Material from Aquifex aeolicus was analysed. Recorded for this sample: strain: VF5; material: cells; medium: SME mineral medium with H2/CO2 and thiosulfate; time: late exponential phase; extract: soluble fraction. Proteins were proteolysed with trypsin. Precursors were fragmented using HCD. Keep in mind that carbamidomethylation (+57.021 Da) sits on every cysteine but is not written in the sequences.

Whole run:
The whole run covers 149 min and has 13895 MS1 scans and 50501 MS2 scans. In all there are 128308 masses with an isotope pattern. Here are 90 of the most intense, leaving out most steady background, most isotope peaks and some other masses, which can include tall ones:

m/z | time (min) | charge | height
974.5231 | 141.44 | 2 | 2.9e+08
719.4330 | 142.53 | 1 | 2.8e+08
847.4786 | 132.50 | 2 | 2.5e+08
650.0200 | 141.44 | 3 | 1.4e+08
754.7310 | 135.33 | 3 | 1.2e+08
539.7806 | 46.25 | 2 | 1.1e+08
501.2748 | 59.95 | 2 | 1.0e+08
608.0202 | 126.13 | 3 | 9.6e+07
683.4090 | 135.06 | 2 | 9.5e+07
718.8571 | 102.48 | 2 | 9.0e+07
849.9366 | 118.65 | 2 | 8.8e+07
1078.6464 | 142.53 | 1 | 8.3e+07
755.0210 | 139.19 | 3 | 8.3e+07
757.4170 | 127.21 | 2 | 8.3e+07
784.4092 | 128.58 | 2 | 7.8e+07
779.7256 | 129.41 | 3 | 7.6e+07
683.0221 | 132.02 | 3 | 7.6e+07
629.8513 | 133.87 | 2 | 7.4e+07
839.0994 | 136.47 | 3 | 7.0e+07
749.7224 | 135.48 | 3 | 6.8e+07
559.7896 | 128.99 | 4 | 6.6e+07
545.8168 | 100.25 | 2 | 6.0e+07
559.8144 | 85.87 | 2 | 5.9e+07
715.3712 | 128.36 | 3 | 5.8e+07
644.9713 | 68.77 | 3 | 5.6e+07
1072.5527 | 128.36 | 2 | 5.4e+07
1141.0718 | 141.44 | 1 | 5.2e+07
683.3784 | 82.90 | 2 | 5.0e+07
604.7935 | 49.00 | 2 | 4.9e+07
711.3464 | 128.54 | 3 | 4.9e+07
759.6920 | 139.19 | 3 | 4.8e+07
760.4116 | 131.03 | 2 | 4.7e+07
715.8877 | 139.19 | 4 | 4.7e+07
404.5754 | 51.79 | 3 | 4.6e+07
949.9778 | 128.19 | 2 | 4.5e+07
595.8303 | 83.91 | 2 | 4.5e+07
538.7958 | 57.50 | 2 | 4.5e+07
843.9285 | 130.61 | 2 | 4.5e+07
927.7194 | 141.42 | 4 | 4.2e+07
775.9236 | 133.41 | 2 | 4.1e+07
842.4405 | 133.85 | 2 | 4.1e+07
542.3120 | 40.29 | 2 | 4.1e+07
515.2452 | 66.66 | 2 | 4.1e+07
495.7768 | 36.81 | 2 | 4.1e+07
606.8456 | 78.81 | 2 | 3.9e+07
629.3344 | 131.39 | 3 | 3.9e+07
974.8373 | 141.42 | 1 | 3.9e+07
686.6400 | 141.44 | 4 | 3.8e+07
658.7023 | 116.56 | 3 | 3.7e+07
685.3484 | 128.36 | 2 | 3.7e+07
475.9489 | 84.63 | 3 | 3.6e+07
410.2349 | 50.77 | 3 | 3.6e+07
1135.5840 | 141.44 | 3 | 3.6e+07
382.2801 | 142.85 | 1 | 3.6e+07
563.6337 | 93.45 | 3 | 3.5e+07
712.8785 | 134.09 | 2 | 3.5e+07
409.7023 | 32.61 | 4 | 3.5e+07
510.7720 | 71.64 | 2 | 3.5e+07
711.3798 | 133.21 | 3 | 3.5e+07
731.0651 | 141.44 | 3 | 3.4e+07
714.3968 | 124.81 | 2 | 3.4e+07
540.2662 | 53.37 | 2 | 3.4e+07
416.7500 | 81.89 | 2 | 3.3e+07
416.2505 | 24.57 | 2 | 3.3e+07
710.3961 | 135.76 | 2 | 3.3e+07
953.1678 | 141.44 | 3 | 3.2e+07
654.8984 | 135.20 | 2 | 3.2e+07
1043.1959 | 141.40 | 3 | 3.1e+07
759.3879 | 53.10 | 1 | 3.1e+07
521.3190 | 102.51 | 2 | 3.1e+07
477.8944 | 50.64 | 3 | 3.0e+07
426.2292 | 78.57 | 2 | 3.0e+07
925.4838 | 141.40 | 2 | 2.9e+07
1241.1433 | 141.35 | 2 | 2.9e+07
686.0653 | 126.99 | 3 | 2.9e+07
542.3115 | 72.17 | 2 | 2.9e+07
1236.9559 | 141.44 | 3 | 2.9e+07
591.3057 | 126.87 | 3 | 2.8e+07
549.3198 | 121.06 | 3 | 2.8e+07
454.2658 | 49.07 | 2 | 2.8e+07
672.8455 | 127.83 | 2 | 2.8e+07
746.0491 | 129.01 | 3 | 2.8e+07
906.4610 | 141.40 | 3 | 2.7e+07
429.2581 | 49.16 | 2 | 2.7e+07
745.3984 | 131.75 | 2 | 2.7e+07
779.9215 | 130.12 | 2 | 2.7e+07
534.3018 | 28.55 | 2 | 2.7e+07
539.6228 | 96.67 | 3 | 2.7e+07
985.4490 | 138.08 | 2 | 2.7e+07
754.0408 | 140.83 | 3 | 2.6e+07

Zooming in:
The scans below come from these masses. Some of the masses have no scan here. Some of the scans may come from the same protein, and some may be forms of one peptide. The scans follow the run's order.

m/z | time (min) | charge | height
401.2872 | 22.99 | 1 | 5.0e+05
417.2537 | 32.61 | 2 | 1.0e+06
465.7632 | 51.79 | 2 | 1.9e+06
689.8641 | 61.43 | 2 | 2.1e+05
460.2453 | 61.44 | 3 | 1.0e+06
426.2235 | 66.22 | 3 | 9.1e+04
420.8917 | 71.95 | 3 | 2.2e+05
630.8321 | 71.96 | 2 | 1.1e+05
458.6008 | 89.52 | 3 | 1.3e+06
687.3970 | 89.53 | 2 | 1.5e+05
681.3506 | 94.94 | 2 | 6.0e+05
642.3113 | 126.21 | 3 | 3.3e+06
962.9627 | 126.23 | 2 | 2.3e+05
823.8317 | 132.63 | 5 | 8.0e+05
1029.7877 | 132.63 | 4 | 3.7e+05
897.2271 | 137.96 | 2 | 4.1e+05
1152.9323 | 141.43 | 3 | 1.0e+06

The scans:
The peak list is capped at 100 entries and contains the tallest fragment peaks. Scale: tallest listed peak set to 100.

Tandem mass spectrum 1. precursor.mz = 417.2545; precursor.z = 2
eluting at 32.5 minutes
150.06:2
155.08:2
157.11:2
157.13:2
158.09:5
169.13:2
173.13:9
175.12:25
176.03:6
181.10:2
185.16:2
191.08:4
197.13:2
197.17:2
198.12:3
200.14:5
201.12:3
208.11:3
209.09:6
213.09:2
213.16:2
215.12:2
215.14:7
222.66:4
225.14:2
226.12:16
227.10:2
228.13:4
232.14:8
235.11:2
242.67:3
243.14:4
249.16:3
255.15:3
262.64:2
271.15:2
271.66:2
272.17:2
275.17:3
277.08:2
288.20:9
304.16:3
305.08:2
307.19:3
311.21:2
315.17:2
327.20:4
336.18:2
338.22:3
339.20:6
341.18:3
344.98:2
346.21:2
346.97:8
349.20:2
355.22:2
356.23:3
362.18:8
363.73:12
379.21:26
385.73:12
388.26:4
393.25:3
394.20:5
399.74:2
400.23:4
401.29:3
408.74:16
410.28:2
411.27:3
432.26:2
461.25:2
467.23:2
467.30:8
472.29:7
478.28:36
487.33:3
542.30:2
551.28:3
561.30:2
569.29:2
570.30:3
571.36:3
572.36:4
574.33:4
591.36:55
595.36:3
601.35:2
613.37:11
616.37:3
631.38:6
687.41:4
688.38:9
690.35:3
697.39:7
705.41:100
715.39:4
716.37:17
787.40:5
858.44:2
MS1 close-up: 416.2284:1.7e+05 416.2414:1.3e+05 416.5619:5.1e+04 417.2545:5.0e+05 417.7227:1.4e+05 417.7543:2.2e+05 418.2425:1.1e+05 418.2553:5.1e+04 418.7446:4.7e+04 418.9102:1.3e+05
Proposed peptide: KNLVFGR - very high
Annotation: {"157.11": "y1-H2O", "158.09": "y1-NH3", "175.12": "y1", "185.16": "internal-LV-CO", "200.14": "internal-NL-CO", "213.16": "internal-LV", "225.14": "b2-H2O", "226.12": "b2-NH3", "228.13": "internal-NL", "232.14": "y2", "243.14": "b2", "327.20": "internal-NLV", "338.22": "b3-H2O", "339.20": "b3-NH3", "356.23": "b3", "362.18": "y3-NH3", "379.21": "y3", "408.74": "precursor-NH3 2+", "461.25": "y4-NH3", "478.28": "y4", "574.33": "y5-NH3", "591.36": "y5", "688.38": "y6-NH3", "705.41": "y6"}
Likely also present: M(ox)AEVLGAK (2+), giving y3 275.17, y4 388.26, y5 487.33, y6 616.37, y7 687.41

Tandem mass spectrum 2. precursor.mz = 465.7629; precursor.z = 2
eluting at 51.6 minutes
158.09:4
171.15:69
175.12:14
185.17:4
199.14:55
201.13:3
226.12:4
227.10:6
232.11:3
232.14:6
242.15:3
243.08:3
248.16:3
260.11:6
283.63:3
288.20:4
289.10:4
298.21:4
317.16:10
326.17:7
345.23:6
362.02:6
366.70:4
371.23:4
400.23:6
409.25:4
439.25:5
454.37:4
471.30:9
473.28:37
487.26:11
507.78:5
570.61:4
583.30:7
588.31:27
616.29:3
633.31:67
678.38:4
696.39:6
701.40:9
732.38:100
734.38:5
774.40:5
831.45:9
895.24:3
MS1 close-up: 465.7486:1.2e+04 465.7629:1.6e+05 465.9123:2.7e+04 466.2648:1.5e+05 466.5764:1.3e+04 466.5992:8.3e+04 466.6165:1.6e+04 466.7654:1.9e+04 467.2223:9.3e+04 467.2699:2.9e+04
Proposed peptide: VVVCGALGR - very high
Annotation: {"158.09": "y1-NH3", "171.15": "a2", "175.12": "y1", "199.14": "b2", "232.11": "internal-VC-CO", "232.14": "y2", "242.15": "internal-GAL", "260.11": "internal-VC", "289.10": "internal-CGA", "298.21": "b3", "317.16": "y6 2+", "345.23": "y3", "366.70": "y7 2+", "473.28": "y5", "616.29": "y6-NH3", "633.31": "y6", "732.38": "y7", "831.45": "y8"}
Likely also present: EKPEVIITSPQR (3+), giving y3 400.23, y4 487.26, b5 583.30, y5 588.31, b6 696.39, y6 701.40

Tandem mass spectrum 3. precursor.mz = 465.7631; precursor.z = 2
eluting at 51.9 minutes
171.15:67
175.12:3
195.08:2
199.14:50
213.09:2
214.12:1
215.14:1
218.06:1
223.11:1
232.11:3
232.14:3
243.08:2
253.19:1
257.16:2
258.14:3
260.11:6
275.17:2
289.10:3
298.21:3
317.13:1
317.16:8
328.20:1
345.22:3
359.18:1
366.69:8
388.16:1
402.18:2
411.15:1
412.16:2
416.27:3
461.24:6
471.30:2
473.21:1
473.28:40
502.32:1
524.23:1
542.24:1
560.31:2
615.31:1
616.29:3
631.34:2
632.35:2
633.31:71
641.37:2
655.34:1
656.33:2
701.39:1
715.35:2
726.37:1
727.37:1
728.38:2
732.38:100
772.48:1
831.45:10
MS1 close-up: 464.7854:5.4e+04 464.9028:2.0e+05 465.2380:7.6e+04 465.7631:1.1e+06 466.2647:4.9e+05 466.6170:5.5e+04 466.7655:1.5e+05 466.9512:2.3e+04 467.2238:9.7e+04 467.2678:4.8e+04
Same precursor as scan 2 and at about the same time. The peaks in common include scan 2's y2, y3, y5, y6, y6 2+, y7, y7 2+ and y8.
Proposed peptide: VVVCGALGR - very high
Annotation: {"171.15": "a2", "175.12": "y1", "199.14": "b2", "218.06": "internal-CG", "232.11": "internal-VC-CO", "232.14": "y2", "260.11": "internal-VC", "289.10": "internal-CGA", "298.21": "b3", "317.13": "internal-VCG", "317.16": "y6 2+", "328.20": "y3-NH3", "345.22": "y3", "359.18": "internal-VVC", "366.69": "y7 2+", "388.16": "internal-VCGA", "402.18": "internal-CGAL", "473.28": "y5", "616.29": "y6-NH3", "633.31": "y6", "715.35": "y7-NH3", "732.38": "y7", "831.45": "y8"}

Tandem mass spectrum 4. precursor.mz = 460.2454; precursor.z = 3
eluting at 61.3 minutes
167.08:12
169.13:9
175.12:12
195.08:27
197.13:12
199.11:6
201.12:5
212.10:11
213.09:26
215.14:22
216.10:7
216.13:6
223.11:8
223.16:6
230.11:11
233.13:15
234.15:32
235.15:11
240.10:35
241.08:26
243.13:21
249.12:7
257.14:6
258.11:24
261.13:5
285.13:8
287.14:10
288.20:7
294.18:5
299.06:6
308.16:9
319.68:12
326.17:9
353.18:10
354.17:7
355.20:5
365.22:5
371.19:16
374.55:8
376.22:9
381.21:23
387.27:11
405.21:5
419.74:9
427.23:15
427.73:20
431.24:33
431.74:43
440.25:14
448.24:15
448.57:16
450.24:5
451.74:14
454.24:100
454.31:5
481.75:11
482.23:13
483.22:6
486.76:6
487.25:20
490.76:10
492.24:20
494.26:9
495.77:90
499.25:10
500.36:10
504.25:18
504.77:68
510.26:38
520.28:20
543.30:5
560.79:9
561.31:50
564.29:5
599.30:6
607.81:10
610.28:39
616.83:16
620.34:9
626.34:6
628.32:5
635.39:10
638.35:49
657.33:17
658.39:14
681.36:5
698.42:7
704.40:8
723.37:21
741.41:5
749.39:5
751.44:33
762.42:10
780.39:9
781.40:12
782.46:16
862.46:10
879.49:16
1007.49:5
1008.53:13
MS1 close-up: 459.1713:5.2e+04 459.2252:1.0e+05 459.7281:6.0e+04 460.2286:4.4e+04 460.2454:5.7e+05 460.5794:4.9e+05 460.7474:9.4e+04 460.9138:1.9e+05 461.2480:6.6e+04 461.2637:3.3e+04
Proposed peptide: QEIEQIKEFSK - very high
Annotation: {"215.14": "internal-EI-CO", "216.13": "y2-H2O", "230.11": "a2", "234.15": "y2", "240.10": "b2-H2O", "241.08": "b2-NH3", "243.13": "internal-EI", "258.11": "b2", "319.68": "y5 2+", "353.18": "b3-H2O", "354.17": "b3-NH3", "371.19": "b3", "374.55": "y9 3+", "376.22": "y6 2+", "381.21": "y3", "405.21": "internal-KEF", "431.24": "y7-H2O 2+", "431.74": "y7-NH3 2+", "440.25": "y7 2+", "454.24": "precursor-H2O 3+", "482.23": "b4-H2O", "490.76": "b8-H2O 2+", "492.24": "y4-H2O", "495.77": "y8-H2O 2+", "504.77": "y8 2+", "510.26": "y4", "561.31": "y9 2+", "564.29": "b9-H2O 2+", "610.28": "b5-H2O", "616.83": "y10-H2O 2+", "620.34": "y5-H2O", "638.35": "y5", "723.37": "b6-H2O", "751.44": "y6", "879.49": "y7", "1008.53": "y8"}

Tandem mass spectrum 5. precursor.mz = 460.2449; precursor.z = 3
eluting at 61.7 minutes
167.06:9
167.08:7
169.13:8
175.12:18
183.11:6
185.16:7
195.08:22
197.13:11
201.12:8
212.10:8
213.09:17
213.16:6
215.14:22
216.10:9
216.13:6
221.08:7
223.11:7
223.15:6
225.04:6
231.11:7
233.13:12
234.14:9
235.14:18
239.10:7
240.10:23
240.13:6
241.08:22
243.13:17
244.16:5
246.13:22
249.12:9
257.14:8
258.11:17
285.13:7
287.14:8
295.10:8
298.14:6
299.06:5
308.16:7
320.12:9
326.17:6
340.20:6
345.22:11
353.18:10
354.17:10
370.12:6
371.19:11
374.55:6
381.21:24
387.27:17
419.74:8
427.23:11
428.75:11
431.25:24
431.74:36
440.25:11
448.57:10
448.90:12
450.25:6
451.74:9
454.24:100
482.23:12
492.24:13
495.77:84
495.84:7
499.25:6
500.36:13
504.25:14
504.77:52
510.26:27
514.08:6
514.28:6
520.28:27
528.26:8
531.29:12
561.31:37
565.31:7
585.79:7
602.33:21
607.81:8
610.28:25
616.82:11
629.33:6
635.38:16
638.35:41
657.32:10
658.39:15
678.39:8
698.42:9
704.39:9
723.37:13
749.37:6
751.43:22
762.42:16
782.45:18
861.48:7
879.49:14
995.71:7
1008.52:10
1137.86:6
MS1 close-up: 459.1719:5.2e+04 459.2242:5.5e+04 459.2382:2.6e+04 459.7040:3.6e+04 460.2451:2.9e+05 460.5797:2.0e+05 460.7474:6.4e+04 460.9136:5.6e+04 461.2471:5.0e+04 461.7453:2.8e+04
The same precursor as scan 4 and at about the same time. Shared peaks include that scan's y4, y5, y6, y7, y7 2+, y8 2+, y9 2+ and y9 3+.
Proposed peptide: QEIEQIKEFSK - very high
Annotation: {"215.14": "internal-EI-CO", "216.13": "y2-H2O", "234.14": "y2", "240.10": "b2-H2O", "241.08": "b2-NH3", "243.13": "internal-EI", "258.11": "b2", "353.18": "b3-H2O", "354.17": "b3-NH3", "371.19": "b3", "374.55": "y9 3+", "381.21": "y3", "431.25": "y7-H2O 2+", "440.25": "y7 2+", "454.24": "precursor-H2O 3+", "482.23": "b4-H2O", "492.24": "y4-H2O", "495.77": "y8-H2O 2+", "504.77": "y8 2+", "510.26": "y4", "561.31": "y9 2+", "610.28": "b5-H2O", "638.35": "y5", "723.37": "b6-H2O", "751.43": "y6", "861.48": "y7-H2O", "879.49": "y7"}

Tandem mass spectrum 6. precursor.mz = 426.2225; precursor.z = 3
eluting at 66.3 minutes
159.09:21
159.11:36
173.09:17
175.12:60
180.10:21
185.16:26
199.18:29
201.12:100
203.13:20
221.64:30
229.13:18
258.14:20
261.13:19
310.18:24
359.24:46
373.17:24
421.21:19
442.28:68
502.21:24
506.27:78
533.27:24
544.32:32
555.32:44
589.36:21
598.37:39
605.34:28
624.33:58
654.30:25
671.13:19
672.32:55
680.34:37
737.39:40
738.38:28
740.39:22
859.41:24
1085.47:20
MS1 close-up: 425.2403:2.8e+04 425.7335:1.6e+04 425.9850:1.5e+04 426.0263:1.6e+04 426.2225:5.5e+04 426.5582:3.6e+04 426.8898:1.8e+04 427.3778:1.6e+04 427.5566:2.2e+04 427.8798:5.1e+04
Proposed peptide: KEDEIGVM(ox)ALR - very high
Annotation: {"175.12": "y1", "258.14": "b2", "359.24": "y3", "373.17": "b3", "442.28": "y4-CH4SO", "502.21": "b4", "506.27": "y4", "598.37": "y6-CH4SO", "605.34": "y5", "654.30": "b6-H2O", "672.32": "b6"}

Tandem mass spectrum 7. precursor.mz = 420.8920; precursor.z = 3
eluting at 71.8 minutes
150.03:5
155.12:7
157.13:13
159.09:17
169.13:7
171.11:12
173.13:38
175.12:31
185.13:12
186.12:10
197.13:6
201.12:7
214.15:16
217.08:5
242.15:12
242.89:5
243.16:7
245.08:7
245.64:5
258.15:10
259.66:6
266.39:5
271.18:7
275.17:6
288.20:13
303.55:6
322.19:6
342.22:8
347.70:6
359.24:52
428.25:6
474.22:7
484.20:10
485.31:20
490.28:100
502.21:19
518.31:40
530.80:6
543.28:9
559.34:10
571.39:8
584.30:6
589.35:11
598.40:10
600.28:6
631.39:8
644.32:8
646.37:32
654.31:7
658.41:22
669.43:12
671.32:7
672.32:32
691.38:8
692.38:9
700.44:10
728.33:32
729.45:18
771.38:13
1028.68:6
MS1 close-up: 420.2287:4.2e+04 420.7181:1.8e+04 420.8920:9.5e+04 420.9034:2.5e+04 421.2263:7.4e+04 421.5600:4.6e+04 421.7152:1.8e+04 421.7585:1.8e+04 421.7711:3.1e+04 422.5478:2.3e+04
Against scan 6, the neutral mass is about 15.99 Da lighter. Shared peaks include that scan's b2, b4, b6, y1 and y3. Shifted by that mass: scan 6's y4 to 490.28, y5 to 589.35.
Proposed peptide: KEDEIGVMALR - very high
Annotation: {"157.13": "internal-AL-CO", "171.11": "internal-IG", "175.12": "y1", "185.13": "internal-AL", "217.08": "internal-ED-CO", "245.08": "internal-ED", "245.64": "y4 2+", "258.15": "b2", "271.18": "y2-NH3", "288.20": "y2", "342.22": "y3-NH3", "359.24": "y3", "474.22": "a4", "484.20": "b4-H2O", "490.28": "y4", "502.21": "b4", "589.35": "y5", "644.32": "a6", "646.37": "y6", "654.31": "b6-H2O", "672.32": "b6", "771.38": "b7"}

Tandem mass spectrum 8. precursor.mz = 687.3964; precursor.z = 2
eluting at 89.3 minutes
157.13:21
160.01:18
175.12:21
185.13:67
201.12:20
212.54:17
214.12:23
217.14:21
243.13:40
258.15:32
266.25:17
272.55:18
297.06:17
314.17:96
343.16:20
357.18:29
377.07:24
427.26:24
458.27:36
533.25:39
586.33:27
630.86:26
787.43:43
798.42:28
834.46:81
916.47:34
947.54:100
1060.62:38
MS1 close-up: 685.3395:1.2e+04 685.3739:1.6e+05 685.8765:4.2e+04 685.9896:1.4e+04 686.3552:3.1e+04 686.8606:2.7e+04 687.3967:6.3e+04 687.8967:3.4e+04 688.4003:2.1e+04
Proposed peptide: LAEILSETLEKK - high
Annotation: {"157.13": "a2", "185.13": "b2", "201.12": "internal-LS", "243.13": "internal-EI", "258.15": "internal-EK", "314.17": "b3", "427.26": "b4", "586.33": "y10-H2O 2+", "630.86": "y11 2+", "834.46": "y7", "947.54": "y8", "1060.62": "y9"}

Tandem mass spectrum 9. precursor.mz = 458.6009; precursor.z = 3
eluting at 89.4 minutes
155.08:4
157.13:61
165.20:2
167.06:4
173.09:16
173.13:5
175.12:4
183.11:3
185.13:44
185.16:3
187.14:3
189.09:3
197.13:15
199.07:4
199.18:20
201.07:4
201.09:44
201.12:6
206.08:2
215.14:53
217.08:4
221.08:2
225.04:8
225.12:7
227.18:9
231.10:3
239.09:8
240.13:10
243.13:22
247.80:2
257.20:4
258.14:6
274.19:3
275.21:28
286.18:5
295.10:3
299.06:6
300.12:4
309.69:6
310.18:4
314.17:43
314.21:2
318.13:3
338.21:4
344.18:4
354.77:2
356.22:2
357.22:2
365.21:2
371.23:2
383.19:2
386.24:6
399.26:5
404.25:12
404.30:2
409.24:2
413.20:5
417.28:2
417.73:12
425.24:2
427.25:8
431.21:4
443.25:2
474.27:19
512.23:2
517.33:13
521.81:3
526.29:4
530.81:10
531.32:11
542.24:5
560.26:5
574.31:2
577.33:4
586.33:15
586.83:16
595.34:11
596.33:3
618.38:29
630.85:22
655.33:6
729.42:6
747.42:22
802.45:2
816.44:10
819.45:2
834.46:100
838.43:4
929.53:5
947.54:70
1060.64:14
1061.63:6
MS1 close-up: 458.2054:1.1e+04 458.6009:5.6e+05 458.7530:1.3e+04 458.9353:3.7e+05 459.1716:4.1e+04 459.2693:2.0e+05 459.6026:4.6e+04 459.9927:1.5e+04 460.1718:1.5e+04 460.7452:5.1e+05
Same neutral mass as scan 8, in a different charge state and at about the same time. Shared peaks include that scan's b2, b3, b4, y7, y8 and y11 2+.
Proposed peptide: LAEILSETLEKK - very high
Annotation: {"157.13": "a2", "173.09": "internal-AE-CO", "173.13": "internal-LS-CO", "183.11": "internal-LS-H2O", "185.13": "b2", "187.14": "internal-TL-CO", "189.09": "internal-SE-CO", "197.13": "internal-TL-H2O", "199.07": "internal-SE-H2O", "199.18": "internal-IL-CO", "201.09": "internal-AE", "201.12": "internal-LS", "215.14": "internal-TL", "217.08": "internal-SE", "225.12": "internal-EI-H2O", "227.18": "internal-IL", "231.10": "internal-ET", "240.13": "internal-EK-H2O", "243.13": "internal-EI", "257.20": "y2-H2O", "258.14": "internal-EK", "275.21": "y2", "286.18": "a3", "300.12": "internal-SET-H2O", "309.69": "y5 2+", "314.17": "b3", "314.21": "internal-ILS", "318.13": "internal-SET", "338.21": "internal-EIL-H2O", "344.18": "internal-ETL", "356.22": "internal-EIL", "365.21": "y6-H2O 2+", "371.23": "internal-LEK", "386.24": "y3-H2O", "399.26": "a4", "404.25": "y3", "409.24": "b4-H2O", "417.73": "y7 2+", "427.25": "b4", "431.21": "internal-LSET", "443.25": "internal-EILS", "474.27": "y8 2+", "517.33": "y4", "521.81": "y9-H2O 2+", "530.81": "y9 2+", "531.32": "y9 2+ 13C", "586.33": "y10-H2O 2+", "586.83": "y10-NH3 2+", "595.34": "y10 2+", "618.38": "y5", "630.85": "y11 2+", "729.42": "y6-H2O", "747.42": "y6", "816.44": "y7-H2O", "834.46": "y7", "929.53": "y8-H2O", "947.54": "y8"}

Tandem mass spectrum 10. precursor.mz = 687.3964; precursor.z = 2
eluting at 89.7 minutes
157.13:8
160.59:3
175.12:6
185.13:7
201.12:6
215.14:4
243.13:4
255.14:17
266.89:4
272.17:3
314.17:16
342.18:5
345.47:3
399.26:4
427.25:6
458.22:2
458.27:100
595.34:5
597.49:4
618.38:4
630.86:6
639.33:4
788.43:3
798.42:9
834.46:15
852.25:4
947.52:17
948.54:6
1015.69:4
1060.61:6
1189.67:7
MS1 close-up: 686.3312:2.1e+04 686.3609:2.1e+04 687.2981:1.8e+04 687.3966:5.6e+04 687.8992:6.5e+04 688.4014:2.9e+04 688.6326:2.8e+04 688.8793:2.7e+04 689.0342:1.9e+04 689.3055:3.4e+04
The same precursor as scan 8 and at about the same time. Shared peaks include that scan's b2, b3, b4, y7 and y11 2+.
Proposed peptide: LAEILSETLEKK - very high
Annotation: {"157.13": "a2", "185.13": "b2", "314.17": "b3", "399.26": "a4", "427.25": "b4", "595.34": "y10 2+", "618.38": "y5", "630.86": "y11 2+", "834.46": "y7", "1189.67": "y10"}

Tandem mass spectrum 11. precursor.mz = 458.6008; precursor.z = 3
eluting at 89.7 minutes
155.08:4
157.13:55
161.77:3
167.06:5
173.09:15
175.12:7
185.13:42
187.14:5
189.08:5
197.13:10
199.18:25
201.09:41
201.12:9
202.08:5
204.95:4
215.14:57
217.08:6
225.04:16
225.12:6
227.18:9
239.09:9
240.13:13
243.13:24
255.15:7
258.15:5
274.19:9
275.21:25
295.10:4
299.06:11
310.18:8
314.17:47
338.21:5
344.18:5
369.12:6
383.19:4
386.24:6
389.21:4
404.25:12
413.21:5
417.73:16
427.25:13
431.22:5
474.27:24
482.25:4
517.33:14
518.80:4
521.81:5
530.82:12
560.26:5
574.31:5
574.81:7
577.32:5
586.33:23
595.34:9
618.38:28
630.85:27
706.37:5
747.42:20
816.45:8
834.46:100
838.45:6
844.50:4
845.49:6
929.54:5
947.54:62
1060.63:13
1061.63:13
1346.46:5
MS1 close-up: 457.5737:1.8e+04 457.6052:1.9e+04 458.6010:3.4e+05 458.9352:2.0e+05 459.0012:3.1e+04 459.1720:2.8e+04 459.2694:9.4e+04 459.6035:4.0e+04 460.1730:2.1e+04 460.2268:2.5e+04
The same precursor as scan 9 and at about the same time. Recurring here: that scan's y6, y7, y7 2+, y8, y8 2+, y9 2+, y10 2+ and y11 2+.
Proposed peptide: LAEILSETLEKK - very high
Annotation: {"157.13": "a2", "173.09": "internal-AE-CO", "185.13": "b2", "187.14": "internal-TL-CO", "189.08": "internal-SE-CO", "197.13": "internal-TL-H2O", "199.18": "internal-IL-CO", "201.09": "internal-AE", "201.12": "internal-LS", "215.14": "internal-TL", "217.08": "internal-SE", "225.12": "internal-EI-H2O", "227.18": "internal-IL", "240.13": "internal-EK-H2O", "243.13": "internal-EI", "258.15": "internal-EK", "275.21": "y2", "314.17": "b3", "344.18": "internal-ETL", "386.24": "y3-H2O", "404.25": "y3", "417.73": "y7 2+", "427.25": "b4", "431.22": "internal-LSET", "474.27": "y8 2+", "517.33": "y4", "521.81": "y9-H2O 2+", "530.82": "y9 2+", "586.33": "y10-H2O 2+", "595.34": "y10 2+", "618.38": "y5", "630.85": "y11 2+", "747.42": "y6", "816.45": "y7-H2O", "834.46": "y7", "929.54": "y8-H2O", "947.54": "y8", "1060.63": "y9", "1061.63": "y9 13C"}

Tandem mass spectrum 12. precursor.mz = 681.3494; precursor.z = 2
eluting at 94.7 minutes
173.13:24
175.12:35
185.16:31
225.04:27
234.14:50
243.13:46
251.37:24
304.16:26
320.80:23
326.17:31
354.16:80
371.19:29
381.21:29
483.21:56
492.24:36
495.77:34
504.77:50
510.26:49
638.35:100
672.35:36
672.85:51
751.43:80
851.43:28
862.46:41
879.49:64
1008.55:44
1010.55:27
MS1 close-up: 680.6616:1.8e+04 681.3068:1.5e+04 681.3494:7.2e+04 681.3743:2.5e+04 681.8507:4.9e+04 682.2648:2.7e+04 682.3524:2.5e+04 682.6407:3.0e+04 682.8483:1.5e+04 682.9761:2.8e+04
Compared with scan 5, this peptide measures about 17.03 Da lighter. Recurring here: scan 5's y2, y3, y4, y5, y6, y7 and y8 2+. Moved by the same mass: that scan's b3 to 354.16.
Proposed peptide: (pyro)-QEIEQIKEFSK - very high
Annotation: {"234.14": "y2", "243.13": "internal-EI", "326.17": "a3", "354.16": "b3", "371.19": "internal-IEQ", "381.21": "y3", "483.21": "b4", "492.24": "y4-H2O", "495.77": "y8-H2O 2+", "504.77": "y8 2+", "510.26": "y4", "638.35": "y5", "672.35": "precursor-H2O 2+", "672.85": "precursor-NH3 2+", "751.43": "y6", "879.49": "y7", "1008.55": "y8"}

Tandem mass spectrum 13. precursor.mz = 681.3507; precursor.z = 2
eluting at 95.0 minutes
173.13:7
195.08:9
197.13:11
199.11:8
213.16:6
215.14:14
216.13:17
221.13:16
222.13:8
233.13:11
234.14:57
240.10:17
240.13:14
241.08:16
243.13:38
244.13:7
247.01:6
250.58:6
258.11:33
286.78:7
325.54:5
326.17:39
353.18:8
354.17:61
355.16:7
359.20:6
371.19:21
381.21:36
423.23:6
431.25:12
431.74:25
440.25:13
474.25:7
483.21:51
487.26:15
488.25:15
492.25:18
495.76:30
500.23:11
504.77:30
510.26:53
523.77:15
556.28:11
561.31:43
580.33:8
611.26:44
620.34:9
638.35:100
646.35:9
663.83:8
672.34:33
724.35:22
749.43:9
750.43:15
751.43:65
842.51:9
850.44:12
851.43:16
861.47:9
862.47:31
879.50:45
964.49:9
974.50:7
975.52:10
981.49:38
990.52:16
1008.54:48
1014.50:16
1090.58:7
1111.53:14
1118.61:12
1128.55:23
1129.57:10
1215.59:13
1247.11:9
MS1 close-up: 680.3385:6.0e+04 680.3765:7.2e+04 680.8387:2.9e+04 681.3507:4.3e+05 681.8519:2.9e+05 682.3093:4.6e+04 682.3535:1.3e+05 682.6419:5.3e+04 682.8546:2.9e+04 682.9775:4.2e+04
Same precursor as scan 12 and at about the same time. Shared peaks include that scan's y2, y3, y4, y5, y6, y7, y8 and y8 2+.
Proposed peptide: (pyro)-QEIEQIKEFSK - very high
Annotation: {"215.14": "internal-EI-CO", "216.13": "y2-H2O", "234.14": "y2", "240.10": "internal-EQ-H2O", "241.08": "b2", "243.13": "internal-EI", "258.11": "internal-EQ", "326.17": "a3", "353.18": "internal-IEQ-H2O", "354.17": "b3", "371.19": "internal-IEQ", "381.21": "y3", "431.25": "y7-H2O 2+", "431.74": "y7-NH3 2+", "440.25": "y7 2+", "483.21": "b4", "492.25": "y4-H2O", "495.76": "y8-H2O 2+", "500.23": "internal-EIEQ", "504.77": "y8 2+", "510.26": "y4", "556.28": "b9-NH3 2+", "561.31": "y9 2+", "611.26": "b5", "620.34": "y5-H2O", "638.35": "y5", "672.34": "precursor-H2O 2+", "724.35": "b6", "751.43": "y6", "861.47": "y7-H2O", "862.47": "y7-NH3", "879.50": "y7", "981.49": "b8", "990.52": "y8-H2O", "1008.54": "y8", "1111.53": "b9-NH3", "1128.55": "b9", "1215.59": "b10"}

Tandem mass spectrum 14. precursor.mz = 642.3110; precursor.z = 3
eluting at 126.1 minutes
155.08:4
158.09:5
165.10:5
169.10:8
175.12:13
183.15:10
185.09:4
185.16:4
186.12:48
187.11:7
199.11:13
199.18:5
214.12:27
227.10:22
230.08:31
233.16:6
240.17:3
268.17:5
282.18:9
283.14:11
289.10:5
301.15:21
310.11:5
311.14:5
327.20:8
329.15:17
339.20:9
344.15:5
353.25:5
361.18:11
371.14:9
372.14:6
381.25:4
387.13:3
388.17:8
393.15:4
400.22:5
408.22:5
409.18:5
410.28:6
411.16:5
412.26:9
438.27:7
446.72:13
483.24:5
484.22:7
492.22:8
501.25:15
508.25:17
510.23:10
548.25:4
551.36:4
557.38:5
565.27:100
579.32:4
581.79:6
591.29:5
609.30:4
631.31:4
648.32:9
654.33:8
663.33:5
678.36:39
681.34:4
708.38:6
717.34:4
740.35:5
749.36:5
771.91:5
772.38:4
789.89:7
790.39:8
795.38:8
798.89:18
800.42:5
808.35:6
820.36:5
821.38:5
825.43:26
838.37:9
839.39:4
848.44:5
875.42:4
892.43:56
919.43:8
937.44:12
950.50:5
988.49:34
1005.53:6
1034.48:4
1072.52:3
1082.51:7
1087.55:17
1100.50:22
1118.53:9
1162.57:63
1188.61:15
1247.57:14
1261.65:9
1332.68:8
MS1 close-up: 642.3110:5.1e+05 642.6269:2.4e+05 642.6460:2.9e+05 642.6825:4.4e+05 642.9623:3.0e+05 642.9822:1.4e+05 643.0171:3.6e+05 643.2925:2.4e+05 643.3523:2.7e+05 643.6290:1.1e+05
Proposed peptide: GGDVVGDHTVYFLGFGER - very high
Annotation: {"158.09": "y1-NH3", "175.12": "y1", "230.08": "b3", "283.14": "y5 2+", "301.15": "a4", "310.11": "internal-GDH", "311.14": "b4-H2O", "329.15": "b4", "344.15": "y3-NH3", "361.18": "y3", "409.18": "internal-VGDH", "411.16": "internal-GDHT", "508.25": "y4", "548.25": "y5-NH3", "565.27": "y5", "654.33": "y11-H2O 2+", "663.33": "y11 2+", "678.36": "y6", "740.35": "y13-H2O 2+", "749.36": "y13 2+", "789.89": "y14-H2O 2+", "790.39": "y14-H2O 2+ 13C", "798.89": "y14 2+", "820.36": "b9-H2O", "825.43": "y7", "838.37": "b9", "848.44": "y15 2+", "919.43": "b10-H2O", "937.44": "b10", "988.49": "y8", "1087.55": "y9", "1100.50": "b11", "1188.61": "y10", "1247.57": "b12"}
Likely also present: NVLGPIAVPDEIEFREK (3+), giving b2 214.12, b3 327.20, y4 579.32, y7 950.50, y9 1162.57, y10 1261.65, y11 1332.68

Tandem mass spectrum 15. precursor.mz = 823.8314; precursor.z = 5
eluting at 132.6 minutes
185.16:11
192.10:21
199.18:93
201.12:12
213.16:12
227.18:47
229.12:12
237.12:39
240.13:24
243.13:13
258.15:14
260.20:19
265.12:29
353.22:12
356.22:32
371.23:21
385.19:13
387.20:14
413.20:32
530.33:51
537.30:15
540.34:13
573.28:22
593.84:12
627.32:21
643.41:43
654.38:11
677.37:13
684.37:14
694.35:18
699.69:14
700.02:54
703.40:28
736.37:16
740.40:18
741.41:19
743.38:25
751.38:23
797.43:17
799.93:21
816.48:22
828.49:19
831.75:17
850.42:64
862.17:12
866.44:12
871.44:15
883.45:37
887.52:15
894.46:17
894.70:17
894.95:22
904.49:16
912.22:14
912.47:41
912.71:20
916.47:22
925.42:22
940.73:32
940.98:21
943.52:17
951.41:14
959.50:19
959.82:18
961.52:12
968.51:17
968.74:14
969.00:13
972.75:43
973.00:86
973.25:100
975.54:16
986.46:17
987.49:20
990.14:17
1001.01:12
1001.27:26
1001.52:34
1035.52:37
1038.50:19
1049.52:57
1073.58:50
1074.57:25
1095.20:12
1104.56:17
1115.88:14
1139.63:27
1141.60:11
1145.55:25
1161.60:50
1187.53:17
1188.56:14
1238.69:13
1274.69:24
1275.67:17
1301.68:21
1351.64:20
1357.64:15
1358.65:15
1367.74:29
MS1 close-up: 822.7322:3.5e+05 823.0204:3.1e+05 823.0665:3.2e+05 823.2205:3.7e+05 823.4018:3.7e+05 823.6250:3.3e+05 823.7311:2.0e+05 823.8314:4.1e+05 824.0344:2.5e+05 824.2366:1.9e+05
Proposed peptide: IIELALQDKDVEVVGGVEHPDCVPSIDLGEALGKEELK selected as M+1 - high
Annotation: {"199.18": "a2", "227.18": "b2", "260.20": "y2", "356.22": "b3", "371.23": "y3-H2O", "413.20": "internal-PSID", "537.30": "y10 2+", "540.34": "b5", "593.84": "y11 2+", "684.37": "b12 2+", "703.40": "y6", "736.37": "y20 3+", "799.93": "y15 2+", "816.48": "y7", "850.42": "y24 3+", "883.45": "y25 3+", "887.52": "y8", "916.47": "y26 3+", "1035.52": "y19 2+", "1073.58": "y10", "1139.63": "b10", "1238.69": "b11", "1301.68": "y12", "1367.74": "b12"}

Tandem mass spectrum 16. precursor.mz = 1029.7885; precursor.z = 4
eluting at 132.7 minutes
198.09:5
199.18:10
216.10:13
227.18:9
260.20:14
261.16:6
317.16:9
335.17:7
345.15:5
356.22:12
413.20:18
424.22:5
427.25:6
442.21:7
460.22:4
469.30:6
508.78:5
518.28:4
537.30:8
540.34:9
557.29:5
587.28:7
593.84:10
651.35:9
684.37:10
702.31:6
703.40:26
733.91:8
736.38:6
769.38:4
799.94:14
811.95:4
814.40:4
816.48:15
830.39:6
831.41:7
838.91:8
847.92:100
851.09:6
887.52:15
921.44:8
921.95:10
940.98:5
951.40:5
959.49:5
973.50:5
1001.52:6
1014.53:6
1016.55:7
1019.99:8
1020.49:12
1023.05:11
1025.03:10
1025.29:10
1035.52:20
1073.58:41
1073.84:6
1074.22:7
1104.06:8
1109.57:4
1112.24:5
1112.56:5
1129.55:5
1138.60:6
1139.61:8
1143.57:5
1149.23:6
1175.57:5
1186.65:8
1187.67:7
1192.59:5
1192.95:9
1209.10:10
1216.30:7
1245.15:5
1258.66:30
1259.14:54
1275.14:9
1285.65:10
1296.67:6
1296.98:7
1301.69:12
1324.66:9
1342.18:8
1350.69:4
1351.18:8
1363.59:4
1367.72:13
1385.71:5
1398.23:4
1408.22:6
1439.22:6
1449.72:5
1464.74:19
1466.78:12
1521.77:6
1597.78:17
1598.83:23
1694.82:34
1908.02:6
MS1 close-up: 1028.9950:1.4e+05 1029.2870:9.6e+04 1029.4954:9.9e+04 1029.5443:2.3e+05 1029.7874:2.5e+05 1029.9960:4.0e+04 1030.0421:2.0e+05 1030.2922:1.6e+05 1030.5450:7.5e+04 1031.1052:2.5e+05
Proposed peptide: IIELALQDKDVEVVGGVEHPDCVPSIDLGEALGKEELK selected as M+2 - very high
Annotation: {"199.18": "a2", "227.18": "b2", "260.20": "y2", "356.22": "b3", "413.20": "internal-PSID", "427.25": "internal-IELA", "469.30": "b4", "508.78": "y9 2+", "518.28": "y4", "537.30": "y10 2+", "540.34": "b5", "593.84": "y11 2+", "651.35": "y12 2+", "684.37": "b12 2+", "703.40": "y6", "733.91": "b13 2+", "736.38": "y20 3+", "799.94": "y15 2+", "811.95": "b15 2+", "816.48": "y7", "831.41": "y23 3+", "887.52": "y8", "959.49": "y27 3+", "1014.53": "b28 3+", "1016.55": "y9", "1023.05": "b19 2+", "1025.03": "precursor-NH3 4+", "1025.29": "precursor-NH3 4+ 13C", "1035.52": "y19 2+", "1073.58": "y10", "1104.06": "y20 2+", "1139.61": "b10", "1186.65": "y11", "1209.10": "b22 2+", "1258.66": "b23 2+", "1275.14": "y24 2+", "1285.65": "b36 3+", "1296.67": "y36 3+", "1301.69": "y12", "1324.66": "y25 2+", "1342.18": "b25-NH3 2+", "1350.69": "b25 2+", "1351.18": "b25 2+ 13C", "1367.72": "b12", "1398.23": "b26-H2O 2+", "1464.74": "b27 2+", "1908.02": "b18"}

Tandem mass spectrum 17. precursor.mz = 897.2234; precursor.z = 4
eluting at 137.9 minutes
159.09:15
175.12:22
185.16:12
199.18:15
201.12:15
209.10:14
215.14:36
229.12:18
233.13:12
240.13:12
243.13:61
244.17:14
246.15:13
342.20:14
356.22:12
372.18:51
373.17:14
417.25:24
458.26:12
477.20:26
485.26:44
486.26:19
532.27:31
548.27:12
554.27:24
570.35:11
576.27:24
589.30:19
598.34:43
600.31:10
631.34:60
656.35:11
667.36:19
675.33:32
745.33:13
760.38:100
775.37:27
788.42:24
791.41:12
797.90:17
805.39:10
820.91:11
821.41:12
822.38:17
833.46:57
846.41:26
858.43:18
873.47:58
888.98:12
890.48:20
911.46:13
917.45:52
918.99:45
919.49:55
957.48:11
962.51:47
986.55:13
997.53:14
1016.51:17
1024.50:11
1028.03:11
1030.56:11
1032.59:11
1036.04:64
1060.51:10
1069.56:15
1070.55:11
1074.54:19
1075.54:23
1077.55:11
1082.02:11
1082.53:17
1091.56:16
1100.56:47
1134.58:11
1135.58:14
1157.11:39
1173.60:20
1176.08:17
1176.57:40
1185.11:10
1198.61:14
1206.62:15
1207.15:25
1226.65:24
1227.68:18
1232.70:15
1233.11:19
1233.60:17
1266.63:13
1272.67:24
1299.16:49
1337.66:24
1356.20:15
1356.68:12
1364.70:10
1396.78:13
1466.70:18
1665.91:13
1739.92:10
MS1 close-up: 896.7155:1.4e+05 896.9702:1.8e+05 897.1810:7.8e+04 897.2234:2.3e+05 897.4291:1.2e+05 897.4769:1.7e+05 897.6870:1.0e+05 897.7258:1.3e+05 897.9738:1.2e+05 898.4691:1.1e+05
Proposed peptide: LEELLPYTDVVIEFSGNPTAAVGHAELTTLEKK selected as M+1 - high
Annotation: {"215.14": "a2", "243.13": "b2", "342.20": "internal-VIE", "356.22": "internal-ELL", "372.18": "b3", "477.20": "internal-PYTD", "485.26": "b4", "570.35": "a5", "576.27": "internal-PYTDV", "598.34": "b5", "675.33": "internal-PYTDVV", "833.46": "y16 2+", "890.48": "y17 2+", "918.99": "y18 2+", "919.49": "y18 2+ 13C", "962.51": "y19 2+", "1032.59": "y9", "1036.04": "y20 2+", "1074.54": "b9", "1075.54": "b9 13C", "1091.56": "y21-H2O 2+", "1100.56": "y21 2+", "1157.11": "y22 2+", "1173.60": "b10", "1206.62": "y23 2+", "1272.67": "b11", "1396.78": "y13", "1665.91": "y16"}

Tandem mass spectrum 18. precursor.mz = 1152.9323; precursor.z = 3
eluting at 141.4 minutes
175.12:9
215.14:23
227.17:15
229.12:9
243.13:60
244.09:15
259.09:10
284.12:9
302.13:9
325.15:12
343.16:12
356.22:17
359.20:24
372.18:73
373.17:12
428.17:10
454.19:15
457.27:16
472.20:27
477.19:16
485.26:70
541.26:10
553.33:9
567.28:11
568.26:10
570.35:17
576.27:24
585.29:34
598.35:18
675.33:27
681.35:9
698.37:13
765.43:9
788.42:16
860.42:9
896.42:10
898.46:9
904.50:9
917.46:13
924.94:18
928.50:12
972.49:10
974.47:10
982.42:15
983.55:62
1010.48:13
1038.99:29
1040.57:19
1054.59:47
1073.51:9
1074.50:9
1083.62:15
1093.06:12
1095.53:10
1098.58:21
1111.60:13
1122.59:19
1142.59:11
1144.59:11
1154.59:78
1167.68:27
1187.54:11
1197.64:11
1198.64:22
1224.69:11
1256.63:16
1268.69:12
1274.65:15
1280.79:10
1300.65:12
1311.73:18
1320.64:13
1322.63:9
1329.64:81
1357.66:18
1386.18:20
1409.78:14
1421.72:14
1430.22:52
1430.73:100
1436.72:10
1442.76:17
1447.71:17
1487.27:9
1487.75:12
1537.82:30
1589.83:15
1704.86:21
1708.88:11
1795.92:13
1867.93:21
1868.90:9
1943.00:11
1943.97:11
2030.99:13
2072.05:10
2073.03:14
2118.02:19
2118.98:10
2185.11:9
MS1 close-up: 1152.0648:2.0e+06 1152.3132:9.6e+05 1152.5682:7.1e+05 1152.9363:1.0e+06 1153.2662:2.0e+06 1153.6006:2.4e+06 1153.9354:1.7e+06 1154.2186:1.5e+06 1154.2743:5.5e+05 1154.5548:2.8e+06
Proposed peptide: LEELLPYTDVVIEFSGNPTAAVGHAELTTLEK - very high
Annotation: {"215.14": "a2", "243.13": "b2", "356.22": "internal-ELL", "372.18": "b3", "457.27": "a4", "477.19": "internal-PYTD", "485.26": "b4", "570.35": "a5", "576.27": "internal-PYTDV", "598.35": "b5", "675.33": "internal-PYTDVV", "898.46": "y18 2+", "904.50": "y8", "1093.06": "y21 2+", "1098.58": "y10", "1142.59": "y22 2+", "1197.64": "y11", "1268.69": "y12", "1421.72": "y27-NH3 2+", "1430.22": "y27 2+", "1430.73": "y27 2+ 13C", "1537.82": "y15", "1708.88": "y17", "1795.92": "y18", "1943.00": "y19", "2072.05": "y20", "2185.11": "y21"}

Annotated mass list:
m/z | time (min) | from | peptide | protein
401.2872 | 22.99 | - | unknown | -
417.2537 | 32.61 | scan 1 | KNLVFGR | dapB
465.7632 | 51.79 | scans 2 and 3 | VVVCGALGR | dapB
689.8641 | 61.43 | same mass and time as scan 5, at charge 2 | QEIEQIKEFSK | dapB
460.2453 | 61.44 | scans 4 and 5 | QEIEQIKEFSK | dapB
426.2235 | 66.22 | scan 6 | KEDEIGVM(ox)ALR | dapB
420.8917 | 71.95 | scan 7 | KEDEIGVMALR | dapB
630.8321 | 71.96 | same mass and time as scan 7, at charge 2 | KEDEIGVMALR | dapB
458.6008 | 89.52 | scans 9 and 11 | LAEILSETLEKK | dapB
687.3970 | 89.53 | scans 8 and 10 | LAEILSETLEKK | dapB
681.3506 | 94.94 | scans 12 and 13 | (pyro)-QEIEQIKEFSK | dapB
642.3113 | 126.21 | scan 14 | GGDVVGDHTVYFLGFGER | dapB
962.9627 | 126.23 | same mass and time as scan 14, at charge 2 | GGDVVGDHTVYFLGFGER | dapB
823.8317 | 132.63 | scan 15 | IIELALQDKDVEVVGGVEHPDCVPSIDLGEALGKEELK selected as M+1 | dapB
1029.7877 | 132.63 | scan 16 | IIELALQDKDVEVVGGVEHPDCVPSIDLGEALGKEELK selected as M+2 | dapB
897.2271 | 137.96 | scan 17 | LEELLPYTDVVIEFSGNPTAAVGHAELTTLEKK selected as M+1 | dapB
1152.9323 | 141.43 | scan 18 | LEELLPYTDVVIEFSGNPTAAVGHAELTTLEK | dapB

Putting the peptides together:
- Scans 1, 2, 3, 4, 5, 6, 7, 8, 9, 10, 11, 12, 13, 14, 15, 16, 17 and 18: 9 peptides of 4-hydroxy-tetrahydrodipicolinate reductase (dapB, O67061). These scans cover residues 5-13, 18-55, 63-95, 107-117, 173-190 and 197-225 of its 265 residues.